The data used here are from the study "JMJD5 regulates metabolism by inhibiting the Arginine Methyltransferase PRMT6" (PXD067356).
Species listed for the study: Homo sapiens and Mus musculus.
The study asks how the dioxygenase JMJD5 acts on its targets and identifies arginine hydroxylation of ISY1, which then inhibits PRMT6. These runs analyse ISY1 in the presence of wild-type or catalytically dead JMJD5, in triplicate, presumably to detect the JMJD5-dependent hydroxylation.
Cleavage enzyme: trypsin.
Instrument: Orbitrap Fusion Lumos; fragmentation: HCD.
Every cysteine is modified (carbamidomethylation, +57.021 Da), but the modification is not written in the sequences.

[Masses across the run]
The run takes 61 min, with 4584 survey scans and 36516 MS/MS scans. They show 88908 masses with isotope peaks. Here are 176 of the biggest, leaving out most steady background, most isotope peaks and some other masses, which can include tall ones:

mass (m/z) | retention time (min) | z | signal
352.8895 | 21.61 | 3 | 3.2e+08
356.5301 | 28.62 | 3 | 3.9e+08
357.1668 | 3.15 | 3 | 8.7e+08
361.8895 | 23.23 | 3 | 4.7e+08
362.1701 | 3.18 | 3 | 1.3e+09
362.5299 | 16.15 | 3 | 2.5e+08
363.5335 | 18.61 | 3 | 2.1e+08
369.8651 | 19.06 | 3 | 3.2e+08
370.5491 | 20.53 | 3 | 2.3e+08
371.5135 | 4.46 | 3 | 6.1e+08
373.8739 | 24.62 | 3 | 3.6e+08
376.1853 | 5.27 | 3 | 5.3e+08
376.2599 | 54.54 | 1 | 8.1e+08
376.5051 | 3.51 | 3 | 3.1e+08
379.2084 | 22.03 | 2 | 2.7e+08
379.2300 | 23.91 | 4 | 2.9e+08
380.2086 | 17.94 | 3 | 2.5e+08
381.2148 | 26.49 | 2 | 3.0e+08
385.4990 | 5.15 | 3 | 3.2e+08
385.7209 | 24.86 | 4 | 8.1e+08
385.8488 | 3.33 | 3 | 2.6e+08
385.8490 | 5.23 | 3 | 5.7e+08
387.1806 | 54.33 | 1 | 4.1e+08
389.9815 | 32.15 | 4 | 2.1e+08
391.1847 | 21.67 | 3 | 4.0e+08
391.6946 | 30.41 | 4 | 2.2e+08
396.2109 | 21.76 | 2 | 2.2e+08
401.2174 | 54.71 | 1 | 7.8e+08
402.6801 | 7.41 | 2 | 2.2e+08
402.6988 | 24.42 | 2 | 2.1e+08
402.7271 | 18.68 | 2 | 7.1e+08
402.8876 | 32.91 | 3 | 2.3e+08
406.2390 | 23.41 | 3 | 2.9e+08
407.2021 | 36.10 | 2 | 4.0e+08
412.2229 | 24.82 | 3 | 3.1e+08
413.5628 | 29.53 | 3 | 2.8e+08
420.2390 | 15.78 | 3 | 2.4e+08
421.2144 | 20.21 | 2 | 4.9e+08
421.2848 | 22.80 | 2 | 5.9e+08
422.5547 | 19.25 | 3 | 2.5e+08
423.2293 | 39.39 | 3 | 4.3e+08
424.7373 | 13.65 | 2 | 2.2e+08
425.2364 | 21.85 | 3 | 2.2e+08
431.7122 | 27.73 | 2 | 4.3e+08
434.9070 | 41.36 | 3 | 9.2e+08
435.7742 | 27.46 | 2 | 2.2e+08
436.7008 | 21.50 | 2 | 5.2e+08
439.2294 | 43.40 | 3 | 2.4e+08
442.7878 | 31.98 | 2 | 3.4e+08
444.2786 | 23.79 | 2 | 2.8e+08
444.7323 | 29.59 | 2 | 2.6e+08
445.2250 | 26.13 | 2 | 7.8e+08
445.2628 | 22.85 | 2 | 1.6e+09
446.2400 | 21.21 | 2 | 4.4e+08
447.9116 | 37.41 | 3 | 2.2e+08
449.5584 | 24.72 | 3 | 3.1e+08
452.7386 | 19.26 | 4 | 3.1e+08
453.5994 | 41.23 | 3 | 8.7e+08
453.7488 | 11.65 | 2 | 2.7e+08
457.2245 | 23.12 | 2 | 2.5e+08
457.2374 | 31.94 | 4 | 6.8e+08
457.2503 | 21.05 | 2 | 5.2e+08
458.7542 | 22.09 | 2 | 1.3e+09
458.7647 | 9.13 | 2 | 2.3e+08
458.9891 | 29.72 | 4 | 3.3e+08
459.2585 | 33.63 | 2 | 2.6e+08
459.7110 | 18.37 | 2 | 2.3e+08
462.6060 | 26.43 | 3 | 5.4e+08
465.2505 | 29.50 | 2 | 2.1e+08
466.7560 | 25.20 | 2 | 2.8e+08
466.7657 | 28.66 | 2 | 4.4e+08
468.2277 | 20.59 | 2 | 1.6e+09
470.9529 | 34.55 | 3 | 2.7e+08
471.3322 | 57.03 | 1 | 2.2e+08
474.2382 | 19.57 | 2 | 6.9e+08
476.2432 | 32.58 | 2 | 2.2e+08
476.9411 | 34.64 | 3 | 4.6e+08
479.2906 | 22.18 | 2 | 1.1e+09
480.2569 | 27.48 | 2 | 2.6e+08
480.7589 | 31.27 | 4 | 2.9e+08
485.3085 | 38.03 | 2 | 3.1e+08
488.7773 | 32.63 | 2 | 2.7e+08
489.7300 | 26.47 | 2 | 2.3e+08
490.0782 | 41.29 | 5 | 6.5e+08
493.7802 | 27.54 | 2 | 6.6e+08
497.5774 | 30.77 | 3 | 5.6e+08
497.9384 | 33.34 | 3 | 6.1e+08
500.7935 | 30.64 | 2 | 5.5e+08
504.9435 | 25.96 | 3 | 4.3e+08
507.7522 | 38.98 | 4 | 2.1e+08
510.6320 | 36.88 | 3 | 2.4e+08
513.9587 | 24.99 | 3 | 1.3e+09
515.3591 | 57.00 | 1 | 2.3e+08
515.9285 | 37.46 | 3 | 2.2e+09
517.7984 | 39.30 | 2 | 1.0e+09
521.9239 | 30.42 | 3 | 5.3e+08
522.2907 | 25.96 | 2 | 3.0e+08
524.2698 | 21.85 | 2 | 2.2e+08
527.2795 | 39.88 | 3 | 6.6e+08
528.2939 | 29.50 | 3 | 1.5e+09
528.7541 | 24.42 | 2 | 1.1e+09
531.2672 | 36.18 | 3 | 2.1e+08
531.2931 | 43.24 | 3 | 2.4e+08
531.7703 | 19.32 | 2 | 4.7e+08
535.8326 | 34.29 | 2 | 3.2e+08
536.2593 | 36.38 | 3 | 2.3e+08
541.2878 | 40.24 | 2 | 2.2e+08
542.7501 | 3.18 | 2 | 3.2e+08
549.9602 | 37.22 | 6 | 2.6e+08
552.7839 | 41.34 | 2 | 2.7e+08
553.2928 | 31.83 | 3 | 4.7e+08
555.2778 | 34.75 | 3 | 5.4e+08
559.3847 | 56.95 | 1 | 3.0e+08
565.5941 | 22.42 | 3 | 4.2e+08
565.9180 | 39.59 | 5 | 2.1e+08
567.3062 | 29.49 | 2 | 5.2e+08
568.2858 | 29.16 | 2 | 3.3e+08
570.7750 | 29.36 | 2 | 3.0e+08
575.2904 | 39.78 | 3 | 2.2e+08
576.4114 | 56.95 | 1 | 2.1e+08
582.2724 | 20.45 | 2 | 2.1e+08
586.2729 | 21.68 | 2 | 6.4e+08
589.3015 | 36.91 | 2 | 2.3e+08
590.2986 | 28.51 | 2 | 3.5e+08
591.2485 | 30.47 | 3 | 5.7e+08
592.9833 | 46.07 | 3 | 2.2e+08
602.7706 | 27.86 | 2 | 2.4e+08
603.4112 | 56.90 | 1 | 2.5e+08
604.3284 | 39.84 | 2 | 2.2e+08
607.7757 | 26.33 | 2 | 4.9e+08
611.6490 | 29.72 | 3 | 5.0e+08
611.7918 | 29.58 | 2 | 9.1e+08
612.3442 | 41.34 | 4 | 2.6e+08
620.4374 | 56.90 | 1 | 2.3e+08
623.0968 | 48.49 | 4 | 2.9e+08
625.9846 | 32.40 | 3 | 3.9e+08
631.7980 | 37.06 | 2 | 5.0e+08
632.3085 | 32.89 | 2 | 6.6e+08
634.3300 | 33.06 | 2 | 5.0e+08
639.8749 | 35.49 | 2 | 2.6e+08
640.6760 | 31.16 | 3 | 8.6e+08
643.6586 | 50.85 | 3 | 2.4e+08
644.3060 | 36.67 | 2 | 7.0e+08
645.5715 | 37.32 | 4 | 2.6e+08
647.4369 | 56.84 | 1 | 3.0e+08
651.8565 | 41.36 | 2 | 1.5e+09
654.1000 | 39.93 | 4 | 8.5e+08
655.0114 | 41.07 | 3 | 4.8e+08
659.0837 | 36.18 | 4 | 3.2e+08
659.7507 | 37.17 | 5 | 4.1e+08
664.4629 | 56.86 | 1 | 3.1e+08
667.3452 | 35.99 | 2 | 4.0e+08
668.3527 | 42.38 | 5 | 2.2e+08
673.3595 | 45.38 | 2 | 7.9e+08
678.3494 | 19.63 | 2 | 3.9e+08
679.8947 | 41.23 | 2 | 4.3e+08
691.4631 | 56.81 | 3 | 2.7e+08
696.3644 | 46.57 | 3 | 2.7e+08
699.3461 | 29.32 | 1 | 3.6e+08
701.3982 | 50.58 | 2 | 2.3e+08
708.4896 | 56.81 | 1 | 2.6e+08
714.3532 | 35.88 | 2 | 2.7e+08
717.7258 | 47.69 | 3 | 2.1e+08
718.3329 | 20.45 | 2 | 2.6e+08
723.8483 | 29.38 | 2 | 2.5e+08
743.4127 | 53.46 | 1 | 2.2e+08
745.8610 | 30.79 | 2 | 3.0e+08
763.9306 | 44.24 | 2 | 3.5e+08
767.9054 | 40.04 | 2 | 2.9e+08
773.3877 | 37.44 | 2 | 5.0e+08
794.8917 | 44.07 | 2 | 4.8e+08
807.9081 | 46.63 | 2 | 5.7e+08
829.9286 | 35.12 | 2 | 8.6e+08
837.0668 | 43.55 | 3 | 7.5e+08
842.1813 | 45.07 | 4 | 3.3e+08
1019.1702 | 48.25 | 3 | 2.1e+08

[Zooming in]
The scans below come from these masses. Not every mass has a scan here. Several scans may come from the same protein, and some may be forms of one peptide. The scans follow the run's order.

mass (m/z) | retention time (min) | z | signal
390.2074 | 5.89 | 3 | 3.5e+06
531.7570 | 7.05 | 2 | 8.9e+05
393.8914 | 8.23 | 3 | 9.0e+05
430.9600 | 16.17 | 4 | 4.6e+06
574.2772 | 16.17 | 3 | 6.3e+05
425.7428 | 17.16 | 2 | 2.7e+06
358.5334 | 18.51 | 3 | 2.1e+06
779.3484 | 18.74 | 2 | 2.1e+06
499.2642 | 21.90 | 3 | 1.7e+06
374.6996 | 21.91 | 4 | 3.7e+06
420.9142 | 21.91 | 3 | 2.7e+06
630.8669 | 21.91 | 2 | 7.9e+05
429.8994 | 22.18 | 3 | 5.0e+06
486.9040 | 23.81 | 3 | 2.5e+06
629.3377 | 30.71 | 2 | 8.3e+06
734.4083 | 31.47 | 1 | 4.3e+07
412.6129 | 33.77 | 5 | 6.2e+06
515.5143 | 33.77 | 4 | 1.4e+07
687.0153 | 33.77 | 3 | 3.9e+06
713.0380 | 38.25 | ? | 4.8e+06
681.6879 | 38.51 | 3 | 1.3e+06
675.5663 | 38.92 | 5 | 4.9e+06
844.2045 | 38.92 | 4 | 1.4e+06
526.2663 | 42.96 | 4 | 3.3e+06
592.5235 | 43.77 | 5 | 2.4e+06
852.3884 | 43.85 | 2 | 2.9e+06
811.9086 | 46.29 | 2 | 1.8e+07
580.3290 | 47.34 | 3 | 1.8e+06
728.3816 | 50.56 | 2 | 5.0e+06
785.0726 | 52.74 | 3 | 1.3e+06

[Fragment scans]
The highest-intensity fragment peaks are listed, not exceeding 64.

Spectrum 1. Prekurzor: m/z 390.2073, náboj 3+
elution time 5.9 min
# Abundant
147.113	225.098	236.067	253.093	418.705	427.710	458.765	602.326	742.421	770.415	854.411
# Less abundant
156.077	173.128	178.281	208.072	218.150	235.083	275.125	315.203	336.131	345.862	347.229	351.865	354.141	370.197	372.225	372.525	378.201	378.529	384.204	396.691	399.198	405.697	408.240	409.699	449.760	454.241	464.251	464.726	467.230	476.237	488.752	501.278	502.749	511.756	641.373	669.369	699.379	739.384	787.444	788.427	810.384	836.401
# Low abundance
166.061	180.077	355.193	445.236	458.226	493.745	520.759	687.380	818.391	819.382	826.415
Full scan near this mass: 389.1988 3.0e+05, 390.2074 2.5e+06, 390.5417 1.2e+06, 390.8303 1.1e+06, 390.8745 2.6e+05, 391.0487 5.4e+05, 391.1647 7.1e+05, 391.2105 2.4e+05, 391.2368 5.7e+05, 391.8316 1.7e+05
Matched peaks:
  147.113 y1 +K
  218.150 y2 +A
  315.203 y3 +P
  372.225 y4 +G
  408.240 y8(2+)
  458.765 y9(2+) +T
  351.865 y10(3+) +H
  253.093 b2 +DH
  354.141 b3 +T
  399.198 b7(2+)
  854.411 b8 +G
  427.710 b8(2+)
  476.237 b9(2+) +P
  511.756 b10(2+) +A
  699.379 y7-NH3
  449.760 y9-H2O(2+)
  235.083 b2-H2O
  336.131 b3-H2O
  836.401 b8-H2O
  418.705 b8-H2O(2+)
  467.230 b9-H2O(2+)
  502.749 b10-H2O(2+)
  225.098 a2
  826.415 a8
  384.204 p-H2O(3+)
Possible identities: {"DHTVRSTGPAK": "very strong"}
From: Transcription intermediary factor 1-beta (TRIM28, Q13263)

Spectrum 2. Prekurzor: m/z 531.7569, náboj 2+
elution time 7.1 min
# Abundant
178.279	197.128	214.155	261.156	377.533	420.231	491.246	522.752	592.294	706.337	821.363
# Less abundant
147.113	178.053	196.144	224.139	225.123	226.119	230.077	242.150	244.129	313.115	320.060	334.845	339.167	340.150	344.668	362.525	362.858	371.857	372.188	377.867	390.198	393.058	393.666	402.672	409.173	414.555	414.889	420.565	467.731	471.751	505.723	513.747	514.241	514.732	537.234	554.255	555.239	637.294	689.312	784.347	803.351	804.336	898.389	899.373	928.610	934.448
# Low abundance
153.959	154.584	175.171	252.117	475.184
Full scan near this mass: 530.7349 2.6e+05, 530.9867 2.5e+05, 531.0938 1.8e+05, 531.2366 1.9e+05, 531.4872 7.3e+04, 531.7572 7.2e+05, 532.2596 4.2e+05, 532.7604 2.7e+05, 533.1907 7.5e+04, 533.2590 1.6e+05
Matched peaks:
  147.113 y1 +K
  261.156 y2 +N
  390.198 y3 +E
  491.246 y4 +T
  592.294 y5 +T
  706.337 y6 +N
  821.363 y7 +D
  934.448 y8 +L
  467.731 y8(2+)
  242.150 b2 +QL
  244.129 y2-NH3
  372.188 y3-H2O
  689.312 y6-NH3
  344.668 y6-H2O(2+)
  803.351 y7-H2O
  804.336 y7-NH3
  402.672 y7-NH3(2+)
  224.139 b2-H2O
  225.123 b2-NH3
  339.167 b3-H2O
  340.150 b3-NH3
  554.255 b5-H2O
  555.239 b5-NH3
  784.347 b7-H2O
  898.389 b8-H2O
  899.373 b8-NH3
  214.155 a2
  522.752 p-H2O(2+)
  230.077 internal DN
Possible identities: {"QLDNTTENK": "very strong"}
From: Retroelement silencing factor 1 (RESF1, Q9HCM1)

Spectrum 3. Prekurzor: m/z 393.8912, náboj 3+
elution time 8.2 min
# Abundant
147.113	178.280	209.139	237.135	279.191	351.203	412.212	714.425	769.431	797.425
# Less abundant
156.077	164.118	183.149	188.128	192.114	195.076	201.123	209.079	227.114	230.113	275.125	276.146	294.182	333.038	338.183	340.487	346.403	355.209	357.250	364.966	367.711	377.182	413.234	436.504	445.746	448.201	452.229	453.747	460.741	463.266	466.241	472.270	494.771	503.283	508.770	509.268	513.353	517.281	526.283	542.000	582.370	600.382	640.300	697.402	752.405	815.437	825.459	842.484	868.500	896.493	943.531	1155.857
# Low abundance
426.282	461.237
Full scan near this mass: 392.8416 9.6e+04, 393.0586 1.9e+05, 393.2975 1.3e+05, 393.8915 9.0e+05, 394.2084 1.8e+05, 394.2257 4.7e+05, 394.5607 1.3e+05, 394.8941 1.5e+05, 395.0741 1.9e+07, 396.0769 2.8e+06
Matched peaks:
  147.113 y1 +K
  357.250 y3 +PL
  513.353 y4 +R
  600.382 y5 +S
  714.425 y6 +N
  842.484 y7 +Q
  943.531 y8 +T
  472.270 y8(2+)
  237.135 b2 +HV
  338.183 b3 +T
  466.241 b4 +Q
  412.212 b7(2+) +NSR
  460.741 b8(2+) +P
  517.281 b9(2+) +L
  582.370 y5-H2O
  697.402 y6-NH3
  825.459 y7-NH3
  413.234 y7-NH3(2+)
  463.266 y8-H2O(2+)
  452.229 b8-NH3(2+)
  508.770 b9-NH3(2+)
  209.139 a2
  201.123 internal VT
  230.113 internal TQ
  509.268 b9-NH3(2+)+i
Possible identities: {"HVTQNSRPLK": "very strong"}
From: Retroelement silencing factor 1 (RESF1, Q9HCM1)

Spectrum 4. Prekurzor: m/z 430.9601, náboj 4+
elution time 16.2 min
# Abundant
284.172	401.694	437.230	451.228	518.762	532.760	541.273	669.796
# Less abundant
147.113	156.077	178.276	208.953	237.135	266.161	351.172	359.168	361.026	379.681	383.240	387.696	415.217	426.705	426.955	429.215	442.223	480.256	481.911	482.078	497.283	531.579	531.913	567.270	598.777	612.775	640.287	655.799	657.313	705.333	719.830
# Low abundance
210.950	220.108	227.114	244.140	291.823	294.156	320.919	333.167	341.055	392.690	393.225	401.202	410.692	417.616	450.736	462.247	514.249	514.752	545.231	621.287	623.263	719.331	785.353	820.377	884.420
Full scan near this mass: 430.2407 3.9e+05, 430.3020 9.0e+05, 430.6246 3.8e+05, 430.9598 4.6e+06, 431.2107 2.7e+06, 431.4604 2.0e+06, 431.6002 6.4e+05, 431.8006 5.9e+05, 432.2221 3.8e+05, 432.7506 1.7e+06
Matched peaks:
  147.113 y1 +K
  284.172 y2 +H
  383.240 y3 +V
  497.283 y4 +N
  657.313 y5 +C
  820.377 y6 +Y
  410.692 y6(2+)
  244.140 b2 +SR
  359.168 b3 +D
  545.231 b5 +GE
  351.172 b6(2+) +R
  401.694 b7(2+) +T
  451.228 b8(2+) +V
  532.760 b9(2+) +Y
  612.775 b10(2+) +C
  669.796 b11(2+) +N
  719.331 b12(2+) +V
  266.161 y2-H2O
  480.256 y4-NH3
  640.287 y5-NH3
  227.114 b2-NH3
  785.353 b7-NH3
  392.690 b7-H2O(2+)
  884.420 b8-NH3
  442.223 b8-H2O(2+)
  426.705 p-NH3(4+)
  237.135 internal VH
  426.955 p-NH3(4+)+i
  719.830 b12(2+)+i
Possible identities: {"SRDGERTVYCNVHK": "very strong"}
From: Transcription intermediary factor 1-beta (TRIM28, Q13263)

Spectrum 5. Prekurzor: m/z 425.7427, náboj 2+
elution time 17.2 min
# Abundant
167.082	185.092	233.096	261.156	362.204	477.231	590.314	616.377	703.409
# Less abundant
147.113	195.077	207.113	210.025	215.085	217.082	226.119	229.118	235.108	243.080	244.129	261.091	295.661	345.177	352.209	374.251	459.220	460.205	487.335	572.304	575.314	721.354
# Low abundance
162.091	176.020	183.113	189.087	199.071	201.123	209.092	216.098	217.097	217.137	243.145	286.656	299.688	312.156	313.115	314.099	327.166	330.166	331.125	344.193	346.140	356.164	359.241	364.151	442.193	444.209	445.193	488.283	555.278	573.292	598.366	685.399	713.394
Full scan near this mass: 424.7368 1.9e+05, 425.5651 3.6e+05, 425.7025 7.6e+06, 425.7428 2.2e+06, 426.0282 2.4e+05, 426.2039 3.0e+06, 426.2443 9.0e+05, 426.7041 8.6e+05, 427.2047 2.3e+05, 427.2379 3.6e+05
Matched peaks:
  147.113 y1 +K
  374.251 y3 +AR
  487.335 y4 +L
  616.377 y5 +E
  703.409 y6 +S
  352.209 y6(2+)
  235.108 b2 +FS
  364.151 b3 +E
  477.231 b4 +L
  598.366 y5-H2O
  299.688 y5-H2O(2+)
  685.399 y6-H2O
  217.097 b2-H2O
  346.140 b3-H2O
  459.220 b4-H2O
  207.113 a2
  312.156 internal SEL-H2O
  330.166 internal SEL
Possible identities: {"FSELARK": "very strong"}
From: Retroelement silencing factor 1 (RESF1, Q9HCM1)

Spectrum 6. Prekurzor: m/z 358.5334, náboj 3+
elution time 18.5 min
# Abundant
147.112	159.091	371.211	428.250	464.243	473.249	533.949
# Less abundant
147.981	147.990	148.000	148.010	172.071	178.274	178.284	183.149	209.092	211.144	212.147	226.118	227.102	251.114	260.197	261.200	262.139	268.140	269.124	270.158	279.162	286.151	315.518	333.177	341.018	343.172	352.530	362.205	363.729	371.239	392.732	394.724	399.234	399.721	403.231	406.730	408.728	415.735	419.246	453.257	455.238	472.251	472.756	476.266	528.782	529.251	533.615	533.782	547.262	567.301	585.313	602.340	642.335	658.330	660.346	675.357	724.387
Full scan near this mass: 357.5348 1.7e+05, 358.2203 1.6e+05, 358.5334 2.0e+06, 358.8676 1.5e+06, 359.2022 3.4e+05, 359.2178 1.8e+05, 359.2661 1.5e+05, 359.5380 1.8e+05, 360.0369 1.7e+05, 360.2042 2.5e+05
Matched peaks:
  147.112 y1 +K
  262.139 y2 +D
  333.177 y3 +A
  675.357 y5 +WR
  394.724 y6(2+) +L
  315.518 y7(3+) +R
  286.151 b2 +ER
  399.234 b3 +L
  585.313 b4 +W
  371.211 b5(2+) +R
  406.730 b6(2+) +A
  464.243 b7(2+) +D
  472.251 y4-NH3
  658.330 y5-NH3
  268.140 b2-H2O
  269.124 b2-NH3
  567.301 b4-H2O
  724.387 b5-NH3
  362.205 b5-H2O(2+)
  455.238 b7-H2O(2+)
  371.239 a3
  352.530 p-H2O(3+)
  343.172 internal RAD
  529.251 internal WRAD
  159.091 imm(W)
Possible identities: {"ERLWRADK": "very strong"}
From: Volume-regulated anion channel subunit LRRC8A (LRRC8A, Q8IWT6)

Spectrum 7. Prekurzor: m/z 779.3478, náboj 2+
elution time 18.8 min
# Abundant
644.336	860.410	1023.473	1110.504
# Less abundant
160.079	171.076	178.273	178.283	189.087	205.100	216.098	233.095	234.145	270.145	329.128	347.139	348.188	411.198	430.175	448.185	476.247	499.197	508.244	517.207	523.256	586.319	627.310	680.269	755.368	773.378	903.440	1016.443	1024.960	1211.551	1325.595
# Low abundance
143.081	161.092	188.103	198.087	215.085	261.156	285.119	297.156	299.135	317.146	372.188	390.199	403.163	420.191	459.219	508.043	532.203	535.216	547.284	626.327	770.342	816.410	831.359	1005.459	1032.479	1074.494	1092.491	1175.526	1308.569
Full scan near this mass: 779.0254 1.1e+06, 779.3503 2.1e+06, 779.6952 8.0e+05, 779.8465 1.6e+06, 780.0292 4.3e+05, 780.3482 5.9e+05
Matched peaks:
  234.145 y2 +SK
  348.188 y3 +N
  476.247 y4 +Q
  547.284 y5 +A
  644.336 y6 +P
  773.378 y7 +E
  860.410 y8 +S
  1023.473 y9 +Y
  1110.504 y10 +S
  1211.551 y11 +T
  1325.595 y12 +N
  233.095 b2 +MT
  347.139 b3 +N
  448.185 b4 +T
  535.216 b5 +S
  459.219 y4-NH3
  626.327 y6-H2O
  627.310 y6-NH3
  755.368 y7-H2O
  1005.459 y9-H2O
  1092.491 y10-H2O
  1308.569 y12-NH3
  215.085 b2-H2O
  329.128 b3-H2O
  430.175 b4-H2O
  517.207 b5-H2O
  680.269 b6-H2O
  205.100 a2
  420.191 a4
  770.342 p-H2O(2+)
  161.092 internal TS-CO
  171.076 internal TS-H2O
  188.103 internal TN-CO
  189.087 internal TS
  198.087 internal TN-H2O
  216.098 internal TN
  297.156 internal PAQ
  299.135 internal TNT-H2O
  317.146 internal TNT
  411.198 internal PAQN
Possible identities: {"MTNTSYSEPAQNSK": "very strong"}
From: Retroelement silencing factor 1 (RESF1, Q9HCM1)

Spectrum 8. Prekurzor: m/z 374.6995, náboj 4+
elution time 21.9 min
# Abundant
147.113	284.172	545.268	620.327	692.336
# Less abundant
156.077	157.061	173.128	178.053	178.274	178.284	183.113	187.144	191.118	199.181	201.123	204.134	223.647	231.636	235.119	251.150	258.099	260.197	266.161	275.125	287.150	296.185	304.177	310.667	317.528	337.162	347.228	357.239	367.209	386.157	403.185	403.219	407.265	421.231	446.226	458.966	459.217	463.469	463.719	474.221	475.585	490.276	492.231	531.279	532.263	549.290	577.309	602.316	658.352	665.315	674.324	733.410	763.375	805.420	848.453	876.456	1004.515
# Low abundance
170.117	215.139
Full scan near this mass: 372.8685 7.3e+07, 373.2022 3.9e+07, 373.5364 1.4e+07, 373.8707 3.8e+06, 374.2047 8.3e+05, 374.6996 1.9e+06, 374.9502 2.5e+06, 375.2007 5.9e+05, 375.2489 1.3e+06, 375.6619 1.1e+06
Matched peaks:
  147.113 y1 +K
  284.172 y2 +H
  421.231 y3 +H
  549.290 y4 +Q
  620.327 y5 +A
  310.667 y5(2+)
  733.410 y6 +L
  367.209 y6(2+)
  475.585 y12(3+)
  763.375 b7
  876.456 b8 +L
  266.161 y2-H2O
  403.219 y3-H2O
  531.279 y4-H2O
  532.263 y4-NH3
  191.118 a2
  337.162 internal AQH
  403.185 internal QHH
  474.221 internal AQHH
  490.276 internal FRVS
Possible identities: {"AFRVSSDLAQHHK": "very strong"}
From: Zinc finger protein 250 (ZNF250, P15622)

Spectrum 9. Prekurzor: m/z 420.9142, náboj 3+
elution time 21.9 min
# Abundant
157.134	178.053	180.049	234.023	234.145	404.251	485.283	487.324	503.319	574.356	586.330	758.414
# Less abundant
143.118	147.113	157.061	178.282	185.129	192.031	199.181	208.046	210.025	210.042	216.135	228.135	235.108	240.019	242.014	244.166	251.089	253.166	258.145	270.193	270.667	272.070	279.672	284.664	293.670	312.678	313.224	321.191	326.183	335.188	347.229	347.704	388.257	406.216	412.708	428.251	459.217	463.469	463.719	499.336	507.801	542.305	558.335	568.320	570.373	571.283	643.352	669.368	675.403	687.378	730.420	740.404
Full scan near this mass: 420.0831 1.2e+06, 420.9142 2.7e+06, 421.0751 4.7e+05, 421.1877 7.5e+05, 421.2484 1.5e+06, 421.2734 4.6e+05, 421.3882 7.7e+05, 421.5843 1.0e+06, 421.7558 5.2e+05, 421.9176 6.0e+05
Matched peaks:
  147.113 y1 +K
  234.145 y2 +S
  347.229 y3 +I
  404.251 y4 +G
  503.319 y5 +V
  574.356 y6 +A
  675.403 y7 +T
  270.193 b2 +LR
  485.283 b4 +TN
  586.330 b5 +T
  293.670 b5(2+)
  687.378 b6 +T
  758.414 b7 +A
  216.135 y2-H2O
  253.166 b2-NH3
  568.320 b5-H2O
  284.664 b5-H2O(2+)
  669.368 b6-H2O
  335.188 b6-H2O(2+)
  740.404 b7-H2O
  558.335 a5
  730.420 a7
  228.135 internal AVG
  258.145 internal GIS
Possible identities: {"LRTNTTAVGISK": "very strong"}
From: Retroelement silencing factor 1 (RESF1, Q9HCM1)

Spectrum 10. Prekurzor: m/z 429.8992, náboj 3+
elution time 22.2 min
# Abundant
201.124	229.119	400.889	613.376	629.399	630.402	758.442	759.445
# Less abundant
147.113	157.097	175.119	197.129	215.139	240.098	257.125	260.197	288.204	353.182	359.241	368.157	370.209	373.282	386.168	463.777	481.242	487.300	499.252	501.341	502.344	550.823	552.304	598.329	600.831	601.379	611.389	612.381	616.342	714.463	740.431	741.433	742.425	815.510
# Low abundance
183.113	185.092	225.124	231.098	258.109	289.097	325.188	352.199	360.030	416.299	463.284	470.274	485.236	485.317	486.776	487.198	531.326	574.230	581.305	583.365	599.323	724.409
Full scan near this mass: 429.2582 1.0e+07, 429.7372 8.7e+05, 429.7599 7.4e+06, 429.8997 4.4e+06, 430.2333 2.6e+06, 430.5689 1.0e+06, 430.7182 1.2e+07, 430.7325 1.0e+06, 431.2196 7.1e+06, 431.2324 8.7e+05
Matched peaks:
  147.113 y1 +K
  260.197 y2 +L
  601.379 y6
  714.463 y7 +L
  815.510 y8 +T
  552.304 y10(2+) +CQ
  600.831 y11(2+) +P
  400.889 y11(3+)
  185.092 b2 +SP
  574.230 b5 +CQT
  463.284 y9-H2O(2+)
  463.777 y9-NH3(2+)
  157.097 a2
Possible identities: {"SPCQTLGGRALK": "very strong"}
From: TERF1-interacting nuclear factor 2 (TINF2, Q9BSI4)
Likely also present: VEQQILK/2 at m/z 429.26, with b2 229.119, y3 373.282, b4 485.236, y4 501.341, y5 629.399, y6 758.442

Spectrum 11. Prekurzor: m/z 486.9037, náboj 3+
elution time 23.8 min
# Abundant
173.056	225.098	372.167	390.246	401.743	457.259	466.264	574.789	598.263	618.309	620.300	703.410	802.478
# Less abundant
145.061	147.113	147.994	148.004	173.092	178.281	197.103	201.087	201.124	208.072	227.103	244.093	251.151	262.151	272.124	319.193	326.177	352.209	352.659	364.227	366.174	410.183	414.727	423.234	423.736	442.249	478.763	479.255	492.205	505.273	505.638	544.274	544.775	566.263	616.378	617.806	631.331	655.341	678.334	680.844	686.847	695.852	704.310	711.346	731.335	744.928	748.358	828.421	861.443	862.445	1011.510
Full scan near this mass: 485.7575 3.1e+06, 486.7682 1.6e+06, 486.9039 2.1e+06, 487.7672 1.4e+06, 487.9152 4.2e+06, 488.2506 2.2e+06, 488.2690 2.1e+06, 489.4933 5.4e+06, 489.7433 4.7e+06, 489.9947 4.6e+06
Matched peaks:
  147.113 y1 +K
  390.246 y3 +SR
  505.273 y4 +D
  620.300 y5 +D
  748.358 y6 +Q
  861.443 y7 +L
  544.274 y9(2+) +PE
  617.806 y10(2+) +F
  225.098 b2 +SH
  372.167 b3 +F
  598.263 b5 +PE
  711.346 b6 +L
  731.335 y6-NH3
  366.174 y6-NH3(2+)
  197.103 a2
  862.445 y7+i
Possible identities: {"SHFPELQDDSRK": "very strong"}
From: Retroelement silencing factor 1 (RESF1, Q9HCM1)

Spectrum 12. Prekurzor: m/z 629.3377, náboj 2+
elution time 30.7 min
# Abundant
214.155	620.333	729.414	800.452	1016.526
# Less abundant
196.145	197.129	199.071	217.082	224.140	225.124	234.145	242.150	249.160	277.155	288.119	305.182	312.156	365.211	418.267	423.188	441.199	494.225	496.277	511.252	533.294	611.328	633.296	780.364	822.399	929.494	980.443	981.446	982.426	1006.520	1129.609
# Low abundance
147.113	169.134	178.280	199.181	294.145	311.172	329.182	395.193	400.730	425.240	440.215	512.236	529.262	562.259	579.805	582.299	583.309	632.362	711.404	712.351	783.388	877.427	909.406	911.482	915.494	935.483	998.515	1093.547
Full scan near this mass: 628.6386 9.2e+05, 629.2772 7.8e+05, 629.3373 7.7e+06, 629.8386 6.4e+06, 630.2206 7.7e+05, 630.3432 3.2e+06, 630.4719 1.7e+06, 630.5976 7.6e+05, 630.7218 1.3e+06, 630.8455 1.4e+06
Matched peaks:
  147.113 y1 +K
  234.145 y2 +S
  305.182 y3 +A
  418.267 y4 +L
  533.294 y5 +D
  632.362 y6 +V
  729.414 y7 +P
  365.211 y7(2+)
  800.452 y8 +A
  400.730 y8(2+)
  929.494 y9 +E
  1016.526 y10 +S
  1129.609 y11 +L
  242.150 b2 +QL
  329.182 b3 +S
  529.262 b5 +EA
  711.404 y7-H2O
  911.482 y9-H2O
  998.515 y10-H2O
  224.140 b2-H2O
  225.124 b2-NH3
  311.172 b3-H2O
  312.156 b3-NH3
  440.215 b4-H2O
  441.199 b4-NH3
  511.252 b5-H2O
  512.236 b5-NH3
  822.399 b8-H2O
  935.483 b9-H2O
  1006.520 b10-H2O
  1093.547 b11-H2O
  214.155 a2
  620.333 p-H2O(2+)
  169.134 internal PV-CO
  197.129 internal PV
  199.071 internal SE-H2O
  217.082 internal SE
  288.119 internal SEA
  425.240 internal PVDL
  496.277 internal PVDLA
  583.309 internal PVDLAS
Possible identities: {"QLSEAPVDLASK": "very strong"}
From: TERF1-interacting nuclear factor 2 (TINF2, Q9BSI4)
Likely also present: YLAEFATGNDR/2 at m/z 628.80, with b2 277.155, y5 562.259, y6 633.296, y7 780.364, y8 909.406, y9 980.443

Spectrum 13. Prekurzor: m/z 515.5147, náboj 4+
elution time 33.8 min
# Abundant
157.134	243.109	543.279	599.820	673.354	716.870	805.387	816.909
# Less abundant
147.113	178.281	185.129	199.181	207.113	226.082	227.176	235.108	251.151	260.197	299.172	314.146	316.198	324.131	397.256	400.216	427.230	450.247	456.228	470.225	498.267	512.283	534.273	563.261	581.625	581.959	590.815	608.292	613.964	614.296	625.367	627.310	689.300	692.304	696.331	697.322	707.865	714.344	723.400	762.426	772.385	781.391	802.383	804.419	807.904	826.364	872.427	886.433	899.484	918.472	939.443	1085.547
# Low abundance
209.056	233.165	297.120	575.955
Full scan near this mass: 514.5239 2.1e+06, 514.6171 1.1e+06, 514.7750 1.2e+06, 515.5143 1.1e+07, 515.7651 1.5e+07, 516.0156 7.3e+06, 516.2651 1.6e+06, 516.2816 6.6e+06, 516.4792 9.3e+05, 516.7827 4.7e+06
Matched peaks:
  147.113 y1 +K
  260.197 y2 +L
  397.256 y3 +H
  512.283 y4 +D
  625.367 y5 +L
  762.426 y6 +H
  899.484 y7 +H
  450.247 y7(2+)
  1085.547 y9 +GE
  543.279 y9(2+)
  599.820 y10(2+) +I
  400.216 y10(3+)
  673.354 y11(2+) +F
  716.870 y12(2+) +S
  781.391 y13(2+) +E
  816.909 y14(2+) +A
  185.129 b2 +AL
  299.172 b3 +N
  427.230 b4 +Q
  498.267 b5 +A
  627.310 b6 +E
  714.344 b7 +S
  534.273 y9-H2O(2+)
  590.815 y10-H2O(2+)
  707.865 y12-H2O(2+)
  772.385 y13-H2O(2+)
  807.904 y14-H2O(2+)
  872.427 y15-NH3(2+)
  696.331 b7-H2O
  697.322 b7-NH3
  157.134 a2
  207.113 internal SF-CO
  235.108 internal SF
  243.109 internal NQ
  251.151 internal HL
  314.146 internal NQA
  324.131 internal GEH
Possible identities: {"ALNQAESFIGEHHLDHLK": "very strong"}
From: Intron Large complex component GCFC2 (GCFC2, P16383)
Likely also present: LLIEMEQR/2 at m/z 516.28, with b2 227.176, y4 563.261, y5 692.304, y6 805.387, y7 918.472

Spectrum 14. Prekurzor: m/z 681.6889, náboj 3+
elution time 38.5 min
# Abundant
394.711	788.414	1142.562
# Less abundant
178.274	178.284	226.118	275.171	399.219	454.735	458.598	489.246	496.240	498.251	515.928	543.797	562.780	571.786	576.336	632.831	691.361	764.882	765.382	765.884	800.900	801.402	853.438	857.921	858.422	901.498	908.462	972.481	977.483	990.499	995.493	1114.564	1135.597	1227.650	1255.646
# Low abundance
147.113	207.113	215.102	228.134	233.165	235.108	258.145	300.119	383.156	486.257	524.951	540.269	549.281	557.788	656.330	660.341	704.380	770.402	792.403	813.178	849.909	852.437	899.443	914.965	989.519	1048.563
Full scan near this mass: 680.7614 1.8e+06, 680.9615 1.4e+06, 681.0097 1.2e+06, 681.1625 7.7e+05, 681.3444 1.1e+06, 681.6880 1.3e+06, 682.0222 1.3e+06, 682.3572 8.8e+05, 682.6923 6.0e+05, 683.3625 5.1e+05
Matched peaks:
  147.113 y1 +K
  275.171 y2 +Q
  576.336 y5 +STI
  691.361 y6 +D
  788.414 y7 +P
  394.711 y7(2+)
  901.498 y8 +L
  1048.563 y9 +F
  1135.597 y10 +S
  908.462 b7
  454.735 b7(2+)
  995.493 b8 +S
  498.251 b8(2+)
  1142.562 b9 +F
  571.786 b9(2+)
  1255.646 b10 +L
  258.145 y2-NH3
  770.402 y7-H2O
  977.483 b8-H2O
  489.246 b8-H2O(2+)
  562.780 b9-H2O(2+)
  1114.564 a9
  1227.650 a10
  207.113 internal SF-CO
  226.118 internal PQ
  235.108 internal SF
  300.119 internal PDS
Possible identities: {"LYRYSPQSFLPDSTIQK": "very strong"}
From: Retroelement silencing factor 1 (RESF1, Q9HCM1)

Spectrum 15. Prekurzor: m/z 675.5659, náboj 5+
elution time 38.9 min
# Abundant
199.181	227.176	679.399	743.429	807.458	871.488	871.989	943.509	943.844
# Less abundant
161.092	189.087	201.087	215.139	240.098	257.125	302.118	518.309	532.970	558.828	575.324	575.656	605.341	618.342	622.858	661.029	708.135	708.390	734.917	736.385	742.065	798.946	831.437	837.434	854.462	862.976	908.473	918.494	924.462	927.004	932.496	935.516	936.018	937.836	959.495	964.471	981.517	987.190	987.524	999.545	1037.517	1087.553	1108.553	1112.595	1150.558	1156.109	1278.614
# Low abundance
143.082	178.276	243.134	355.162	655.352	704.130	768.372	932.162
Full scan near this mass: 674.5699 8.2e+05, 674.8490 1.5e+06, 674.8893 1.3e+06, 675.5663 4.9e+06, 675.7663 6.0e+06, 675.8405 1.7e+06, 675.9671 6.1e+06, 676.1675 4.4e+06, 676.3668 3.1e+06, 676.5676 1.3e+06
Matched peaks:
  558.828 y9(2+)
  622.858 y10(2+) +Q
  679.399 y11(2+) +L
  743.429 y12(2+) +Q
  807.458 y13(2+) +Q
  871.488 y14(2+) +Q
  935.516 y15(2+) +Q
  999.545 y16(2+) +Q
  1112.595 y18(2+) +PE
  742.065 y18(3+)
  1156.109 y19(2+) +S
  854.462 y21(3+) +HL
  943.509 y24(3+) +PGI
  987.190 y25(3+) +M
  227.176 b2 +LI
  734.917 y12-NH3(2+)
  798.946 y13-NH3(2+)
  862.976 y14-NH3(2+)
  927.004 y15-NH3(2+)
  932.496 b9-H2O
  199.181 a2
  161.092 internal ST-CO
  189.087 internal ST
  257.125 internal QQ
  355.162 internal PEQ
  518.309 internal PGIHL
  605.341 internal PGIHLS
  871.989 y14(2+)+i
  936.018 y15(2+)+i
  943.844 y24(3+)+i
  987.524 y25(3+)+i
Possible identities: {"LISTMPGIHLSPEQQQQQLQSLREQVRTK": "very strong"}
From: Mediator of RNA polymerase II transcription subunit 9 (MED9, Q9NWA0)

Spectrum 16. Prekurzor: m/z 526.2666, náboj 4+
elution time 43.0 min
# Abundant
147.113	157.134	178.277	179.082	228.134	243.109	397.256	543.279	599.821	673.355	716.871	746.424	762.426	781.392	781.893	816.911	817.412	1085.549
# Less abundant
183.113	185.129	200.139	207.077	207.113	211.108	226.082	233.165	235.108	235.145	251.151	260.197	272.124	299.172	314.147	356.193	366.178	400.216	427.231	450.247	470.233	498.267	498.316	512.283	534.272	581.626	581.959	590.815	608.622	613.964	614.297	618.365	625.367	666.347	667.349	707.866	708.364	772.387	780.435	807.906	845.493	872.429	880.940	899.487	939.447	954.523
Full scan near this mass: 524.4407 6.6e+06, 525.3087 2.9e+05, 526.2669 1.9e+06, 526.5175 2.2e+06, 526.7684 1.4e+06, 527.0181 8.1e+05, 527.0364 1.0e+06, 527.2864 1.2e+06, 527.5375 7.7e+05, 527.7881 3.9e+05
Compared with scan 13, the neutral mass is about 43.01 Da heavier. Recurring here: that scan's y9, y9(2+), y10(2+), y10(3+), y11(2+), y12(2+), y13(2+) and y14(2+). Shifted by that mass: scan 13's b2 to 228.134, b4 to 470.233.
Matched peaks:
  147.113 y1 +K
  260.197 y2 +L
  397.256 y3 +H
  512.283 y4 +D
  625.367 y5 +L
  762.426 y6 +H
  899.487 y7 +H
  450.247 y7(2+)
  1085.549 y9 +GE
  543.279 y9(2+)
  599.821 y10(2+) +I
  400.216 y10(3+)
  673.355 y11(2+) +F
  716.871 y12(2+) +S
  781.392 y13(2+) +E
  816.911 y14(2+) +A
  880.940 y15(2+) +Q
  228.134 b2 +(carb)-AL
  470.233 b4 +NQ
  534.272 y9-H2O(2+)
  590.815 y10-H2O(2+)
  707.866 y12-H2O(2+)
  708.364 y12-NH3(2+)
  772.387 y13-H2O(2+)
  807.906 y14-H2O(2+)
  872.429 y15-NH3(2+)
  200.139 a2
  207.113 internal SF-CO
  235.108 internal SF
  243.109 internal NQ
  251.151 internal HL
  314.147 internal NQA
  356.193 internal LNQ
  366.178 internal HLD
  427.231 internal LNQA
  781.893 y13(2+)+i
  817.412 y14(2+)+i
Possible identities: {"(carb)-ALNQAESFIGEHHLDHLK": "moderate"}
From: Intron Large complex component GCFC2 (GCFC2, P16383), if the peptide is right

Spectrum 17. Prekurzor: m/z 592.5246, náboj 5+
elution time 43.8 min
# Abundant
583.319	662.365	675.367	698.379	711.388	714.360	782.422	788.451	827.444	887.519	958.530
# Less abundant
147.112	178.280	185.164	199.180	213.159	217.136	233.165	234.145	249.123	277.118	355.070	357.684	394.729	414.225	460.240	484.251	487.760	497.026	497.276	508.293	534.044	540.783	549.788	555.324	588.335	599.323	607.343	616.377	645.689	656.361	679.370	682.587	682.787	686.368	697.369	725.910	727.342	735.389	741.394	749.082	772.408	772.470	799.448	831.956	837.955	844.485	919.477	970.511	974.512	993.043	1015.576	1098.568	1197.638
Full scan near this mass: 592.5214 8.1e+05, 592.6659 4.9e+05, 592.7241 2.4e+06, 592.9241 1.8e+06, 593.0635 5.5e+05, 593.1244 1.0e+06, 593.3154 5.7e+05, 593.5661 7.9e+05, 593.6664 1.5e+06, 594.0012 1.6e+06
Matched peaks:
  147.112 y1 +K
  234.145 y2 +S
  460.240 y4 +PE
  588.335 y5 +K
  675.367 y6 +S
  788.451 y7 +I
  394.729 y7(2+)
  887.519 y8 +V
  1015.576 y9 +Q
  508.293 y9(2+)
  607.343 y11(2+) +PT
  679.370 y13(2+) +GS
  993.043 y18(2+)
  662.365 y18(3+)
  711.388 y19(3+) +F
  749.082 y20(3+) +L
  484.251 b4
  583.319 b5 +V
  714.360 b6 +M
  357.684 b6(2+)
  827.444 b7 +L
  414.225 b7(2+)
  974.512 b8 +F
  487.760 b8(2+)
  555.324 a5
  686.368 a6
  799.448 a7
  185.164 internal VI-CO
  213.159 internal VI
Possible identities: {"ERPTVMLFPFRNLGSPTQVISKPESK": "very strong"}
From: TERF1-interacting nuclear factor 2 (TINF2, Q9BSI4)

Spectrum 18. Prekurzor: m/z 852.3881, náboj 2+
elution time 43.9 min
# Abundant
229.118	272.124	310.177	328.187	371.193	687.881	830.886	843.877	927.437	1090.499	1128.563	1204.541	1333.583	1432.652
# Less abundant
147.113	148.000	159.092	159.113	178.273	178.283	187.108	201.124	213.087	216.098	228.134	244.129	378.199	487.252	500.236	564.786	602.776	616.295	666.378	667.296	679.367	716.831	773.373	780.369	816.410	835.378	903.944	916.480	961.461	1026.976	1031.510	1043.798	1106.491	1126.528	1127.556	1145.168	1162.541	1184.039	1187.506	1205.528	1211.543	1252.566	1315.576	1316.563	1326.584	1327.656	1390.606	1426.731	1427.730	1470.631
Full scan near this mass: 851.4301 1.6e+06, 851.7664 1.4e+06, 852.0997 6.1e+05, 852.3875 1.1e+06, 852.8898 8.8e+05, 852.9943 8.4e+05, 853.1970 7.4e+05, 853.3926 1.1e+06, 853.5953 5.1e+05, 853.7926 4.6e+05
Matched peaks:
  147.113 y1 +K
  378.199 y4 +SGS
  780.369 y7 +MRD
  927.437 y8 +F
  1090.499 y9 +Y
  1204.541 y10 +N
  602.776 y10(2+)
  1333.583 y11 +E
  667.296 y11(2+)
  1432.652 y12 +V
  716.831 y12(2+)
  773.373 y13(2+) +I
  272.124 b2 +(carb)-DI
  371.193 b3 +V
  500.236 b4 +E
  1211.543 b9
  1326.584 b10 +D
  1470.631 b12 +SG
  1187.506 y10-NH3
  1315.576 y11-H2O
  1316.563 y11-NH3
  244.129 a2
  843.877 p-NH3(2+)
  201.124 internal VE-CO
  229.118 internal VE
Possible identities: {"(carb)-DIVENYFMRDSGSK": "strong"}
From: Transcription intermediary factor 1-beta (TRIM28, Q13263)

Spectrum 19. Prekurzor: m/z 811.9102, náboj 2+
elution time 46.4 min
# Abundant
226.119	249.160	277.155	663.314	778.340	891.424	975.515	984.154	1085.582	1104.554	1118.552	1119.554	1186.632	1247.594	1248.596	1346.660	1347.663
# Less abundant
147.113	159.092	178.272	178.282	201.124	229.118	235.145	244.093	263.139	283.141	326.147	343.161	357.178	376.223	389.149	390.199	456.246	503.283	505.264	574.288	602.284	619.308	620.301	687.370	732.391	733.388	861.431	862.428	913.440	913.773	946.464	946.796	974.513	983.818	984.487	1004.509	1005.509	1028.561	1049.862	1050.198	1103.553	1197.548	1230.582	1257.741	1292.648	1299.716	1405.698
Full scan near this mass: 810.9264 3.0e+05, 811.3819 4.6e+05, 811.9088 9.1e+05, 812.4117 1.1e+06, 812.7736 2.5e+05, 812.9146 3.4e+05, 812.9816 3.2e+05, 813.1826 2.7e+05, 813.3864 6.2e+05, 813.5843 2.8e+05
Matched peaks:
  147.113 y1 +K
  390.199 y3 +NE
  503.283 y4 +L
  663.314 y5 +C
  778.340 y6 +D
  891.424 y7 +I
  1004.509 y8 +L
  1118.552 y9 +N
  1247.594 y10 +E
  1346.660 y11 +V
  277.155 b2 +IY
  376.223 b3 +V
  505.264 b4 +E
  619.308 b5 +N
  732.391 b6 +L
  1347.663 b11
  602.284 b5-NH3
  249.160 a2
  201.124 internal VE-CO
  229.118 internal VE
  235.145 internal YV-CO
  244.093 internal EN
  263.139 internal YV
  343.161 internal VEN
  357.178 internal ENL
  389.149 internal IDC
  456.246 internal VENL
  1005.509 y8+i
  1119.554 y9+i
  1248.596 y10+i
Possible identities: {"IYVENLIDCLNEK": "very strong"}
From: Intron Large complex component GCFC2 (GCFC2, P16383)

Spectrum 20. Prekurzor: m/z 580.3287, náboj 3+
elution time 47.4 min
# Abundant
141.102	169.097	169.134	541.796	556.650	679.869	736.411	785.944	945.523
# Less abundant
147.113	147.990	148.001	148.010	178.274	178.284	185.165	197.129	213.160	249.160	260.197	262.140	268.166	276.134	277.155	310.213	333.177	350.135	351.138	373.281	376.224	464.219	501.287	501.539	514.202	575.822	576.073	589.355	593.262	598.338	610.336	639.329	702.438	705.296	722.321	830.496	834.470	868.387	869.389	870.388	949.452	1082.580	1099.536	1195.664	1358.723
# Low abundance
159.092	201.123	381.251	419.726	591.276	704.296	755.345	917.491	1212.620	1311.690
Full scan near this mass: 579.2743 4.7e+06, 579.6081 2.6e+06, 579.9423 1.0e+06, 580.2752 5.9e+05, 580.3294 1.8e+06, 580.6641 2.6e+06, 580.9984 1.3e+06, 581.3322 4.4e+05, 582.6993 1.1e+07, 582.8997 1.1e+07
Matched peaks:
  147.113 y1 +K
  260.197 y2 +L
  373.281 y3 +L
  589.355 y5 +SE
  702.438 y6 +L
  830.496 y7 +Q
  945.523 y8 +D
  1082.580 y9 +H
  541.796 y9(2+)
  1195.664 y10 +L
  598.338 y10(2+)
  1358.723 y11 +Y
  679.869 y11(2+)
  736.411 y12(2+) +L
  785.944 y13(2+) +V
  834.470 y14(2+) +P
  556.650 y14(3+)
  169.097 b2 +AP
  268.166 b3 +V
  381.251 b4 +L
  575.822 b10(2+)
  141.102 a2
  169.134 internal PV-CO
  185.165 internal VL-CO
  197.129 internal PV
  201.123 internal LS
  213.160 internal VL
  249.160 internal LY-CO
  277.155 internal LY
  310.213 internal PVL
  376.224 internal VLY
Possible identities: {"APVLYLHDQLSELLK": "very strong"}
From: Retroelement silencing factor 1 (RESF1, Q9HCM1)

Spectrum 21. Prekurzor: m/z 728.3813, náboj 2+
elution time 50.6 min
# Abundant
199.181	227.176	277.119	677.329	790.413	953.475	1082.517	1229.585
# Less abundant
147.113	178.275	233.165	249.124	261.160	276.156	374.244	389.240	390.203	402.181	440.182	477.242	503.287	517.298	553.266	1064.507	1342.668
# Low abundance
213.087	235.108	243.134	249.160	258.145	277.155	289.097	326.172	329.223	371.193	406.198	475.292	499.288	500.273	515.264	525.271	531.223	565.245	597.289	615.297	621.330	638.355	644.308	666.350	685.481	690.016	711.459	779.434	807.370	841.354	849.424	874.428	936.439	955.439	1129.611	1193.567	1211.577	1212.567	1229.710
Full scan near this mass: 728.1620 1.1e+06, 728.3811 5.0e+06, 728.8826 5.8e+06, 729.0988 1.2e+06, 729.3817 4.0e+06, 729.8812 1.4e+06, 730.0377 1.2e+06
Matched peaks:
  147.113 y1 +K
  276.156 y2 +E
  389.240 y3 +L
  517.298 y4 +Q
  677.329 y5 +C
  790.413 y6 +L
  953.475 y7 +Y
  477.242 y7(2+)
  1082.517 y8 +E
  1229.585 y9 +F
  615.297 y9(2+)
  1342.668 y10 +L
  227.176 b2 +LL
  374.244 b3 +F
  503.287 b4 +E
  666.350 b5 +Y
  779.434 b6 +L
  258.145 y2-H2O
  499.288 y4-H2O
  500.273 y4-NH3
  1064.507 y8-H2O
  1211.577 y9-H2O
  1212.567 y9-NH3
  199.181 a2
  475.292 a4
  638.355 a5
  233.165 internal LF-CO
  243.134 internal LE
  249.124 internal FE-CO
  249.160 internal YL-CO
  261.160 internal LF
  277.119 internal FE
  277.155 internal YL
  289.097 internal CQ
  371.193 internal QLE
  390.203 internal LFE
  402.181 internal LCQ
  406.198 internal EYL
  440.182 internal FEY
  515.264 internal LCQL
  531.223 internal CQLE
  553.266 internal LFEY
  565.245 internal YLCQ
Possible identities: {"LLFEYLCQLEK": "very strong"}
From: TERF1-interacting nuclear factor 2 (TINF2, Q9BSI4)

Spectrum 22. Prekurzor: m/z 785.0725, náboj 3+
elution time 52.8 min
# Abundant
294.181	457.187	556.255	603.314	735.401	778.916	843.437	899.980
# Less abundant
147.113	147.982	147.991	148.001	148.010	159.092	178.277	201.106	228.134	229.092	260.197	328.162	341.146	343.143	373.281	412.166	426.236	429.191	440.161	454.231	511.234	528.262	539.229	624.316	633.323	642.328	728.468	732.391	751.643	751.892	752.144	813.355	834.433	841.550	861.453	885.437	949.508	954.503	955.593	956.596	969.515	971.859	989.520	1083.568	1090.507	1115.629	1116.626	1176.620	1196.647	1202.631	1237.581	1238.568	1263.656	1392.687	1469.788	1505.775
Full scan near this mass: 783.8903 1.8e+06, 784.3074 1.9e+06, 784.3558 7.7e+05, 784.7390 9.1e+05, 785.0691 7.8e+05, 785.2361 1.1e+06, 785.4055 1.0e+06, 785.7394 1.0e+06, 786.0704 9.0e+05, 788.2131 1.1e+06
Matched peaks:
  147.113 y1 +K
  260.197 y2 +L
  373.281 y3 +L
  728.468 y6 +QNI
  841.550 y7 +I
  955.593 y8 +N
  1115.629 y9 +C
  633.323 b5
  732.391 b6 +V
  1090.507 b9 +QDD
  1237.581 b10 +F
  956.596 y8+i
  1116.626 y9+i
Possible identities: {"KVFEEVQDDFCNIQNILLK at M+1": "very strong"}
From: Intron Large complex component GCFC2 (GCFC2, P16383)

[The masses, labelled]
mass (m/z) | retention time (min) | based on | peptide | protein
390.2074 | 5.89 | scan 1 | DHTVRSTGPAK | TRIM28
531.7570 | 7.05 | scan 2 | QLDNTTENK | RESF1
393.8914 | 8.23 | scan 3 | HVTQNSRPLK | RESF1
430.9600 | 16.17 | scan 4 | SRDGERTVYCNVHK | TRIM28
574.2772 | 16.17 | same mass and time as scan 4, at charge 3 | SRDGERTVYCNVHK | TRIM28
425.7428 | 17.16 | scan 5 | FSELARK | RESF1
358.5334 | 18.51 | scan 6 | ERLWRADK | LRRC8A
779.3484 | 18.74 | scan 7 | MTNTSYSEPAQNSK | RESF1
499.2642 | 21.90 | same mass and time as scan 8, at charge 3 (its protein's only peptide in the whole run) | AFRVSSDLAQHHK | ZNF250 (rests on one peptide)
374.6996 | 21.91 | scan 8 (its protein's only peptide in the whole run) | AFRVSSDLAQHHK | ZNF250 (rests on one peptide)
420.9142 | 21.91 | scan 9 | LRTNTTAVGISK | RESF1
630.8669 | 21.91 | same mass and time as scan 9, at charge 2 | LRTNTTAVGISK | RESF1
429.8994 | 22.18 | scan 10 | SPCQTLGGRALK | TINF2
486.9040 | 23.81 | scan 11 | SHFPELQDDSRK | RESF1
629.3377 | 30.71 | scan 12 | QLSEAPVDLASK | TINF2
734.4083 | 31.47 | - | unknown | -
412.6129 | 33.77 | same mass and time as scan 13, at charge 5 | ALNQAESFIGEHHLDHLK | GCFC2
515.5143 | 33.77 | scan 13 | ALNQAESFIGEHHLDHLK | GCFC2
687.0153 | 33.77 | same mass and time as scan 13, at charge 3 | ALNQAESFIGEHHLDHLK | GCFC2
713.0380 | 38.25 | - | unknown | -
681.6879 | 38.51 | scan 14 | LYRYSPQSFLPDSTIQK | RESF1
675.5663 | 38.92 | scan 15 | LISTMPGIHLSPEQQQQQLQSLREQVRTK | MED9
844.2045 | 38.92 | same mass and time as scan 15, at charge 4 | LISTMPGIHLSPEQQQQQLQSLREQVRTK | MED9
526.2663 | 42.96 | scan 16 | (carb)-ALNQAESFIGEHHLDHLK (uncertain) | GCFC2, if the peptide is right
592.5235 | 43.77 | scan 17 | ERPTVMLFPFRNLGSPTQVISKPESK | TINF2
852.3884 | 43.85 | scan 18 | (carb)-DIVENYFMRDSGSK | TRIM28
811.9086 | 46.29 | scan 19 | IYVENLIDCLNEK | GCFC2
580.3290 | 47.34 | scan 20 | APVLYLHDQLSELLK | RESF1
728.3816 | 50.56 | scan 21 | LLFEYLCQLEK | TINF2
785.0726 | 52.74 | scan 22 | KVFEEVQDDFCNIQNILLK at M+1 | GCFC2

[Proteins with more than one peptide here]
- Scans 1, 4 and 18: 3 peptides of Transcription intermediary factor 1-beta (TRIM28, Q13263). These scans cover residues 128-141 and 189-213 of its 835 residues.
- Scans 2, 3, 5, 7, 9, 11, 14 and 20: 8 peptides of Retroelement silencing factor 1 (RESF1, Q9HCM1). These scans cover residues 217-233, 407-413, 429-442, 696-707, 942-950, 1046-1060, 1246-1257 and 1326-1335 of its 1747 residues.
- Scans 10, 12, 17 and 21: 4 peptides of TERF1-interacting nuclear factor 2 (TINF2, Q9BSI4). These scans cover residues 120-131, 150-160, 281-306 and 330-341 of its 451 residues.
- Scans 13, 19 and 22: 3 peptides of Intron Large complex component GCFC2 (GCFC2, P16383). These scans cover residues 328-340, 455-473 and 758-775 of its 781 residues. Scan 16 may belong here too.